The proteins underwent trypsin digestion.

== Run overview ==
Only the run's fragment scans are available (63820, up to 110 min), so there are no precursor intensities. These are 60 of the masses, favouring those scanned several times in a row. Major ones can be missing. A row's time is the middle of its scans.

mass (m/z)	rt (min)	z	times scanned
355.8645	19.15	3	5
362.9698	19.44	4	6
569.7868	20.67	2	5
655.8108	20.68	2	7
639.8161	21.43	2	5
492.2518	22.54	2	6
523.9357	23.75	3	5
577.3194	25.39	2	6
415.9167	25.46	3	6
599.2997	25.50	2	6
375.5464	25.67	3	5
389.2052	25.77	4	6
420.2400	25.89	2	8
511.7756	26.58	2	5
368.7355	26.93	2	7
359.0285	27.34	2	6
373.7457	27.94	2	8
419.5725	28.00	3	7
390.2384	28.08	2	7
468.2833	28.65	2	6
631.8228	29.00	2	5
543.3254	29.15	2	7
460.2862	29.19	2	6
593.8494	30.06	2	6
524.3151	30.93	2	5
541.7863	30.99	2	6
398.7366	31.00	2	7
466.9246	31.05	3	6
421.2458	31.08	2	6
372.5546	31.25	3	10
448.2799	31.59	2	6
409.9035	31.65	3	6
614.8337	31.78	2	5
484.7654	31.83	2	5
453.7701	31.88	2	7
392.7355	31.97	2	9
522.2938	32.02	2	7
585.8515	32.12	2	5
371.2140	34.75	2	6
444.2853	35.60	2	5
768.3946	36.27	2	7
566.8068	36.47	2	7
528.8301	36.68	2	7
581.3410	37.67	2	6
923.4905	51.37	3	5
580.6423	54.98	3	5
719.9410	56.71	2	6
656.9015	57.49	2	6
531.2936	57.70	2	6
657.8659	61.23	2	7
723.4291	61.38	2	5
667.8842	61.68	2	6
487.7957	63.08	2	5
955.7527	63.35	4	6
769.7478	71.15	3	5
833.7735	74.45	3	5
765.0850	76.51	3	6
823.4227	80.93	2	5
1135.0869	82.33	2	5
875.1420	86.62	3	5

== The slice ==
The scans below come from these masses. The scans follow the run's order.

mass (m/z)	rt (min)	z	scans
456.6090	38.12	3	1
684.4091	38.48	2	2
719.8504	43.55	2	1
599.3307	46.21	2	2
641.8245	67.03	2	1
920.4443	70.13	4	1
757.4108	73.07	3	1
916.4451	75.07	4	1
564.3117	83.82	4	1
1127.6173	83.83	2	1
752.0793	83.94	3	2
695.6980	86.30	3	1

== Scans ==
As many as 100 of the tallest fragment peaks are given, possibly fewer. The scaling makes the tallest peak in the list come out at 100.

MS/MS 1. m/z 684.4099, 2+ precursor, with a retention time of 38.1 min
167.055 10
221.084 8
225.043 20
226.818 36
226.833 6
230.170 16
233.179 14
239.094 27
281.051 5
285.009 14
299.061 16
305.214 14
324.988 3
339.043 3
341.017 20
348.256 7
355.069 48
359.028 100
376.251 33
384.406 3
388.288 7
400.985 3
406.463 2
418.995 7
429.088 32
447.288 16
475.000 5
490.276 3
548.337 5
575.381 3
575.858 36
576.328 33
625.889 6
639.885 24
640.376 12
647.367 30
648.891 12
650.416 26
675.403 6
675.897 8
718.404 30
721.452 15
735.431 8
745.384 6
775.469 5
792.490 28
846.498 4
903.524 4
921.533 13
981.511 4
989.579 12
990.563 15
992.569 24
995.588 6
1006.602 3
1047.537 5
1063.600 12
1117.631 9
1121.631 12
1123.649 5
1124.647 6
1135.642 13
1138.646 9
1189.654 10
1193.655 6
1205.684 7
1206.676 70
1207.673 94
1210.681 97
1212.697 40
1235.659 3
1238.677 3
Top hit: [TMTpro]-AAEAAK[TMTpro]QA
Certainty: 0.99
Assigned peaks: whole tag (305.214) | a_1 (348.256) | b_1 (376.251) | b_2 (447.288) | a_3 (548.337) | int(AAK[TMTpro]) (575.381) | b_6++ (575.858) | b_3 (576.328) | b_7++ (639.885) | b_4 (647.367) | y_3 (650.416) | precursor-H2O++ (675.403) | precursor-NH3++ (675.897) | b_5 (718.404) | y_4 (721.452) | y_5-NH3 (775.469) | y_5 (792.490) | y_6-H2O (903.524) | y_6 (921.533) | y_7 (992.569)

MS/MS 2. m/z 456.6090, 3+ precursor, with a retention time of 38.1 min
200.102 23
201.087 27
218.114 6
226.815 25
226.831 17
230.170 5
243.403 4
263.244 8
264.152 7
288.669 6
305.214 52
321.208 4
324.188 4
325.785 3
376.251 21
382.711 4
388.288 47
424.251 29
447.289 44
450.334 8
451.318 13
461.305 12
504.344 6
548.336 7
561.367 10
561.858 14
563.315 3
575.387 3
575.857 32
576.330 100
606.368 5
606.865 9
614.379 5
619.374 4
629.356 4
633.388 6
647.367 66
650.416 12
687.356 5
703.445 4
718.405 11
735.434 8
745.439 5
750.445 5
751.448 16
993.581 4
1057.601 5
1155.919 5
Same neutral mass as scan 1, in a different charge state and at about the same time. Recurring here: scan 1's b_1, b_2, b_3, b_4, b_5, b_6++ and y_3.
Top hit: [TMTpro]-AAEAAK[TMTpro]QA
Certainty: 0.99
Assigned peaks: y_2-H2O (200.102) | y_2-NH3 (201.087) | y_2 (218.114) | whole tag (305.214) | b_1 (376.251) | b_2 (447.289) | int(AK[TMTpro]) (504.344) | a_3 (548.336) | int(K[TMTpro]Q) (561.367) | int(AAK[TMTpro]) (575.387) | b_6++ (575.857) | b_3 (576.330) | a_4 (619.374) | b_4-H2O (629.356) | y_3-NH3 (633.388) | b_4 (647.367) | y_3 (650.416) | y_4-H2O (703.445) | b_5 (718.405)

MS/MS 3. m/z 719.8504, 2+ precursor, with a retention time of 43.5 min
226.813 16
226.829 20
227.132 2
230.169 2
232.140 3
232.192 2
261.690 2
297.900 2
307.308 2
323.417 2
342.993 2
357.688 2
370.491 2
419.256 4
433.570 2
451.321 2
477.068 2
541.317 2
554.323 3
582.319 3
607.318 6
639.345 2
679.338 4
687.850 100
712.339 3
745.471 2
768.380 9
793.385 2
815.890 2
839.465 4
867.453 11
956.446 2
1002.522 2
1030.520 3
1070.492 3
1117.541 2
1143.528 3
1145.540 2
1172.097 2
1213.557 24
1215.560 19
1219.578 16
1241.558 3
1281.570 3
Top hit: [TMTpro]-NYGEVYSM[Oxidation]R
Certainty: 0.90
Assigned peaks: b_1 (419.256) | a_2 (554.323) | b_2 (582.319) | y_5-CH4SO (607.318) | b_3 (639.345) | precursor-CH4SO++ (687.850) | b_4 (768.380) | y_7-CH4SO (793.385) | b_5 (867.453) | y_8-CH4SO (956.446) | a_6 (1002.522) | b_6 (1030.520) | b_7 (1117.541)

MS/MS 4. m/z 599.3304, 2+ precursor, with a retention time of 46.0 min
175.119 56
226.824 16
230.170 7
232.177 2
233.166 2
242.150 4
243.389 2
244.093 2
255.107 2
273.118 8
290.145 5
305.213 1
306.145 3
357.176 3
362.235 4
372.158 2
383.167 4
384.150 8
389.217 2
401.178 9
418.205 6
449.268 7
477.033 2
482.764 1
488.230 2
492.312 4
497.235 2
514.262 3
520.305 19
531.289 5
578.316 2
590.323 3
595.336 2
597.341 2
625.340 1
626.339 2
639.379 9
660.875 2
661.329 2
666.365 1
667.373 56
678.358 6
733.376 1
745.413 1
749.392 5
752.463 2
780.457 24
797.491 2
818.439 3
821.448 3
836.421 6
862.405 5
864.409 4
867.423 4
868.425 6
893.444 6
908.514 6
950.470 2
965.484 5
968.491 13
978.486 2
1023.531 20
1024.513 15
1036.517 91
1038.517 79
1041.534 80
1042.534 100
Top hit: [TMTpro]-GSAFIQDR
Certainty: 0.99
Assigned peaks: y_1 (175.119) | y_2-NH3 (273.118) | y_2 (290.145) | whole tag (305.213) | int(SAF) (306.145) | int(IQD) (357.176) | b_1 (362.235) | int(FIQ) (389.217) | y_3-NH3 (401.178) | y_3 (418.205) | b_2 (449.268) | a_3 (492.312) | y_4-NH3 (514.262) | b_3 (520.305) | y_4 (531.289) | precursor-H2O++ (590.323) | a_4 (639.379) | y_5-NH3 (661.329) | b_4 (667.373) | y_5 (678.358) | y_6 (749.392) | a_5 (752.463) | b_5 (780.457) | y_7 (836.421) | b_6 (908.514)

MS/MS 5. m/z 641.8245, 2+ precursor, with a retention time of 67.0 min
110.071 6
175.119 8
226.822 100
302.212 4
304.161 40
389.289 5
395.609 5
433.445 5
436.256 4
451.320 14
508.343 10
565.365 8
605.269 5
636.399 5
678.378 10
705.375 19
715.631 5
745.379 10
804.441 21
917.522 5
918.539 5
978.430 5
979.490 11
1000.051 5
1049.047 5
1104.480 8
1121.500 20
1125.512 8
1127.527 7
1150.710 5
Top hit: [TMTpro]-MLEWDER
Certainty: 0.40
Assigned peaks: y_1 (175.119) | y_2 (304.161) | b_1 (436.256) | y_4 (605.269) | b_3 (678.378) | b_5 (979.490)

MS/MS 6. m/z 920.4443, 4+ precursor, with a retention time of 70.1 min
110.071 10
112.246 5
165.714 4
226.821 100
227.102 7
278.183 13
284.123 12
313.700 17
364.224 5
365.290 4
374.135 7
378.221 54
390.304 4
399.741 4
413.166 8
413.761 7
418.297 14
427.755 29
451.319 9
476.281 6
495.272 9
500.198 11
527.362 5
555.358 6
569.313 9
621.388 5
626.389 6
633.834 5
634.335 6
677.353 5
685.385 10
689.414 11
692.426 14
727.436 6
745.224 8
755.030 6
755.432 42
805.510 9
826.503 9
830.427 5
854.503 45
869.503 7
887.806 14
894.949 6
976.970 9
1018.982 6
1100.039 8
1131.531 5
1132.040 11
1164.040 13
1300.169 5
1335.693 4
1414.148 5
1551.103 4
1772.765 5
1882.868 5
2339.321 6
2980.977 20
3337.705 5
Top hit: [TMTpro]-IHAEVPADESPEM[Oxidation]TEGYEGFYHLASM[Oxidation]K[TMTpro]
Certainty: 0.99
Assigned peaks: imm(H) (110.071) | int(PE) (227.102) | b_2++ (278.183) | int(PAD) (284.123) | b_3++ (313.700) | int(PEM[Oxidation]) (374.135) | b_4++ (378.221) | a_1 (390.304) | int(PADE) (413.166) | b_1 (418.297) | b_5++ (427.755) | y_1 (451.319) | b_6++ (476.281) | y_6-NH3++ (495.272) | int(PADES) (500.198) | a_2 (527.362) | b_2 (555.358) | b_8++ (569.313) | y_3-CH4SO (621.388) | b_3 (626.389) | b_9++ (633.834) | b_9++ isotope (634.335) | b_10++ (677.353) | y_3 (685.385) | y_4-CH4SO (692.426) | a_4 (727.436) | b_4 (755.432) | y_5-CH4SO (805.510) | a_5 (826.503) | b_5 (854.503) | y_5 (869.503) | y_14++ (976.970) | b_10-H2O (1335.693)

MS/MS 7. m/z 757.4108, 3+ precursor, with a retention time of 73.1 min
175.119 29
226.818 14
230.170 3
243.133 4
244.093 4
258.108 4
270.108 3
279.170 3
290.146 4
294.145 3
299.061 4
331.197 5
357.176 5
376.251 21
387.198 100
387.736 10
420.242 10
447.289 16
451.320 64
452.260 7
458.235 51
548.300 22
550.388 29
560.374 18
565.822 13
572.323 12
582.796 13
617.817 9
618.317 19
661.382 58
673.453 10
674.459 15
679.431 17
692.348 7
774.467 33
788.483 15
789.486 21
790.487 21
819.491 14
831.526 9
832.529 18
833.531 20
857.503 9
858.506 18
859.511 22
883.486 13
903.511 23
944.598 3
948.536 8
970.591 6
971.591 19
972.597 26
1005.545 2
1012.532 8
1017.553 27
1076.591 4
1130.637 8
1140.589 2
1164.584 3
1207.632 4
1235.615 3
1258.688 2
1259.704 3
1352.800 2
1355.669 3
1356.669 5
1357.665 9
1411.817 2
Top hit: [TMTpro]-DQLLENLQEGM[Oxidation]EVK[TMTpro]
Certainty: 0.99
Assigned peaks: int(LEN) (357.176) | b_1 (420.242) | y_1 (451.320) | b_2 (548.300) | y_2 (550.388) | b_3 (661.382) | y_3 (679.431) | b_4 (774.467) | y_5-CH4SO (819.491) | y_5 (883.486) | b_5 (903.511) | y_6-CH4SO (948.536) | y_6 (1012.532) | b_6 (1017.553) | y_7-CH4SO (1076.591) | b_7 (1130.637) | y_7 (1140.589) | b_8 (1258.688)

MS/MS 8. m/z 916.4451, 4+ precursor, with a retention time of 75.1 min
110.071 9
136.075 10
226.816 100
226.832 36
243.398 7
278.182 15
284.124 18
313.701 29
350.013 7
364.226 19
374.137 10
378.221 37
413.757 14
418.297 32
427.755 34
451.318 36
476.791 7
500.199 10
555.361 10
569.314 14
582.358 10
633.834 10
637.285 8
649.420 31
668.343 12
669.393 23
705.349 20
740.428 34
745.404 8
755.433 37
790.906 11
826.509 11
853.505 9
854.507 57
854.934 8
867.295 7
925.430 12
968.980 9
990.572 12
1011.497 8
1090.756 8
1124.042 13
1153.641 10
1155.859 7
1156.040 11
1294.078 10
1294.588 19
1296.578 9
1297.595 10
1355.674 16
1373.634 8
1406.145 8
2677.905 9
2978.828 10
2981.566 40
Against scan 6, this peptide measures about 16.00 Da lighter. Recurring here: that scan's b_3++, b_4, b_4++, b_5, b_5++, b_8++, b_9++ and y_1. Moved by the same mass, divided by the ion's charge: that scan's y_3 to 669.393, y_5 to 853.505, y_14++ to 968.980.
Top hit: [TMTpro]-IHAEVPADESPEM[Oxidation]TEGYEGFYHLASMK[TMTpro]
Certainty: 0.99
Assigned peaks: imm(H) (110.071) | imm(Y) (136.075) | b_2++ (278.182) | int(PAD) (284.124) | b_3++ (313.701) | int(PEM[Oxidation]) (374.137) | b_4++ (378.221) | b_1 (418.297) | b_5++ (427.755) | y_1 (451.318) | int(PADES) (500.199) | b_2 (555.361) | b_8++ (569.314) | y_2 (582.358) | b_9++ (633.834) | b_10-H2O++ (668.343) | y_3 (669.393) | y_4 (740.428) | b_4 (755.433) | a_5 (826.509) | y_5 (853.505) | b_5 (854.507) | y_14++ (968.980) | y_6 (990.572) | y_7 (1153.641)

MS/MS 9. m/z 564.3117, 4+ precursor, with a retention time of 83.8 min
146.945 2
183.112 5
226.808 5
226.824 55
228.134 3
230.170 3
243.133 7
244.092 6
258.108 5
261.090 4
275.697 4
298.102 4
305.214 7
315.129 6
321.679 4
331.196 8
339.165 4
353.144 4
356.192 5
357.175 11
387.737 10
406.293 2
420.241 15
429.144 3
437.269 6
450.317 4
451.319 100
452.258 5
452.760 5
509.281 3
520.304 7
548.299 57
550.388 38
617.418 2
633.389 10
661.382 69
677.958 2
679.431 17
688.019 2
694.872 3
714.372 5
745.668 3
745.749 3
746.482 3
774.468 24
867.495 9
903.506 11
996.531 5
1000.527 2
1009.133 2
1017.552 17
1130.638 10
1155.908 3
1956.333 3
Compared with scan 7, the neutral mass is about 15.99 Da lighter. Shared peaks include that scan's b_3, b_4, b_5, b_6, b_7, y_1, y_2 and y_3. Moved by the same mass: scan 7's y_5 to 867.495, y_6 to 996.531.
Top hit: [TMTpro]-DQLLENLQEGMEVK[TMTpro]
Certainty: 0.99
Assigned peaks: int(NL) (228.134) | int(LE) (243.133) | int(EN) (244.092) | int(QE) (258.108) | int(ME) (261.090) | y_2++ (275.697) | whole tag (305.214) | int(QEG) (315.129) | int(LEN-H2O) (339.165) | int(NLQ) (356.192) | int(LEN) (357.175) | b_1 (420.241) | y_1 (451.319) | a_2 (520.304) | b_2 (548.299) | y_2 (550.388) | a_3 (633.389) | b_3 (661.382) | y_3 (679.431) | b_4 (774.468) | y_5 (867.495) | b_5 (903.506) | y_6 (996.531) | b_6-NH3 (1000.527) | b_6 (1017.552) | b_7 (1130.638)

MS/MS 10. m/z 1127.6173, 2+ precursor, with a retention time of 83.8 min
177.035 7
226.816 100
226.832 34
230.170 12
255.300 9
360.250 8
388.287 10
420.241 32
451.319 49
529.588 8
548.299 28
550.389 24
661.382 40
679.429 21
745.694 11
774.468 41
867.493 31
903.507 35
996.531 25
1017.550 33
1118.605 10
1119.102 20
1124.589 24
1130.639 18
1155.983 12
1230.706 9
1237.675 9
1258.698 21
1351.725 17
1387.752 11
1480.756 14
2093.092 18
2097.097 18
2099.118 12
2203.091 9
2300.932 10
Same neutral mass as scan 9, at another charge and at about the same time. Recurring here: scan 9's b_5, b_6, b_7, y_1, y_2, y_3, y_5 and y_6.
Top hit: [TMTpro]-DQLLENLQEGMEVK[TMTpro]
Certainty: 0.99
Assigned peaks: b_1 (420.241) | y_1 (451.319) | b_2 (548.299) | y_2 (550.389) | b_3 (661.382) | y_3 (679.429) | b_4 (774.468) | y_5 (867.493) | b_5 (903.507) | y_6 (996.531) | b_6 (1017.550) | precursor-H2O++ (1118.605) | precursor-NH3++ (1119.102) | y_7 (1124.589) | b_7 (1130.639) | a_8 (1230.706) | y_8 (1237.675) | b_8 (1258.698) | y_9 (1351.725) | b_9 (1387.752) | y_10 (1480.756)

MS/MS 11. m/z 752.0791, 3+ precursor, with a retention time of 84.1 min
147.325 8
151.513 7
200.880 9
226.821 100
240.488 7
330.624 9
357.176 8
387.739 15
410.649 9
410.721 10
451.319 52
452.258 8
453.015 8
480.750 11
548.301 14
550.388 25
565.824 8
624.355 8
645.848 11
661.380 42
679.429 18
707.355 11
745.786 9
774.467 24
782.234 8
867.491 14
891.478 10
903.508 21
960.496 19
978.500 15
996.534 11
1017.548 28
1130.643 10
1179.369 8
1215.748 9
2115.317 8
Same neutral mass as scan 9, at another charge and at about the same time. Recurring here: that scan's b_5, b_6, b_7, y_1, y_2, y_3, y_5 and y_6.
Top hit: [TMTpro]-DQLLENLQEGMEVK[TMTpro]
Certainty: 0.99
Assigned peaks: int(LEN) (357.176) | y_1 (451.319) | b_2 (548.301) | y_2 (550.388) | b_3 (661.380) | y_3 (679.429) | b_4 (774.467) | y_5 (867.491) | b_5 (903.508) | y_6 (996.534) | b_6 (1017.548) | b_7 (1130.643)

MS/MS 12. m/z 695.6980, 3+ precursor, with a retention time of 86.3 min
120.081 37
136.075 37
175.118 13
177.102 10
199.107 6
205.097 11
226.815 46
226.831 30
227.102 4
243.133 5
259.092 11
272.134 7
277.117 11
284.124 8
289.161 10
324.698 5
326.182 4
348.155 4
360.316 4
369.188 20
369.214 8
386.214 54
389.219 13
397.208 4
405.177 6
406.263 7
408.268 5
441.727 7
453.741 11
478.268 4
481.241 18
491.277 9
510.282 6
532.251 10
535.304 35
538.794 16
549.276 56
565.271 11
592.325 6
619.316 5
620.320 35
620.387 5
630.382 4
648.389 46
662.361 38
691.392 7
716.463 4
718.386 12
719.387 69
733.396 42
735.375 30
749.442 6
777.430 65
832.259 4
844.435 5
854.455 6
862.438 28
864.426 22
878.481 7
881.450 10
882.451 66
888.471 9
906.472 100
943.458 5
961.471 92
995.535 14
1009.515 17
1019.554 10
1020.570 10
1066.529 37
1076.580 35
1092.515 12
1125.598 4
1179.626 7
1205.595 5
Top hit: [TMTpro]-TELEELGFEALYPNR
Certainty: 0.99
Assigned peaks: imm(F) (120.081) | imm(Y) (136.075) | y_1 (175.118) | int(GF-CO) (177.102) | int(GF) (205.097) | int(EL) (243.133) | int(EE) (259.092) | y_2-NH3 (272.134) | int(FE) (277.117) | y_2 (289.161) | int(FEA) (348.155) | y_3-NH3 (369.188) | y_3 (386.214) | int(GFEA) (405.177) | b_1 (406.263) | y_4-NH3 (532.251) | b_2 (535.304) | y_4 (549.276) | a_3 (620.387) | b_3-H2O (630.382) | b_3 (648.389) | y_5 (662.361) | y_6 (733.396) | b_4 (777.430) | y_7-H2O (844.435) | y_7 (862.438) | a_5 (878.481) | b_5-H2O (888.471) | b_5 (906.472) | y_8 (1009.515) | b_6 (1019.554) | y_9 (1066.529) | b_7 (1076.580)
Another precursor seems to contribute: [TMTpro]-ADEVYLMPEGLFENR (3+), giving b_2 (491.277) | y_4 (565.271) | b_3 (620.320) | b_4 (719.387) | y_6 (735.375) | b_5 (882.451) | y_8 (961.471) | b_6 (995.535) | y_9 (1092.515) | y_10 (1205.595)

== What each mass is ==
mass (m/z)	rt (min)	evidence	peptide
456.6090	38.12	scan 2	[TMTpro]-AAEAAK[TMTpro]QA
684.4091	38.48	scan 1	[TMTpro]-AAEAAK[TMTpro]QA
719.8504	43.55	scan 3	[TMTpro]-NYGEVYSM[Oxidation]R
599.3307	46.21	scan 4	[TMTpro]-GSAFIQDR
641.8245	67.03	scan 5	[TMTpro]-MLEWDER (only a guess)
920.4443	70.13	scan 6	[TMTpro]-IHAEVPADESPEM[Oxidation]TEGYEGFYHLASM[Oxidation]K[TMTpro]
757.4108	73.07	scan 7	[TMTpro]-DQLLENLQEGM[Oxidation]EVK[TMTpro]
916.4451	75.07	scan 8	[TMTpro]-IHAEVPADESPEM[Oxidation]TEGYEGFYHLASMK[TMTpro]
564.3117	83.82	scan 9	[TMTpro]-DQLLENLQEGMEVK[TMTpro]
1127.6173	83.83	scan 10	[TMTpro]-DQLLENLQEGMEVK[TMTpro]
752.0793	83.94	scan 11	[TMTpro]-DQLLENLQEGMEVK[TMTpro]
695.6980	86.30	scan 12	[TMTpro]-TELEELGFEALYPNR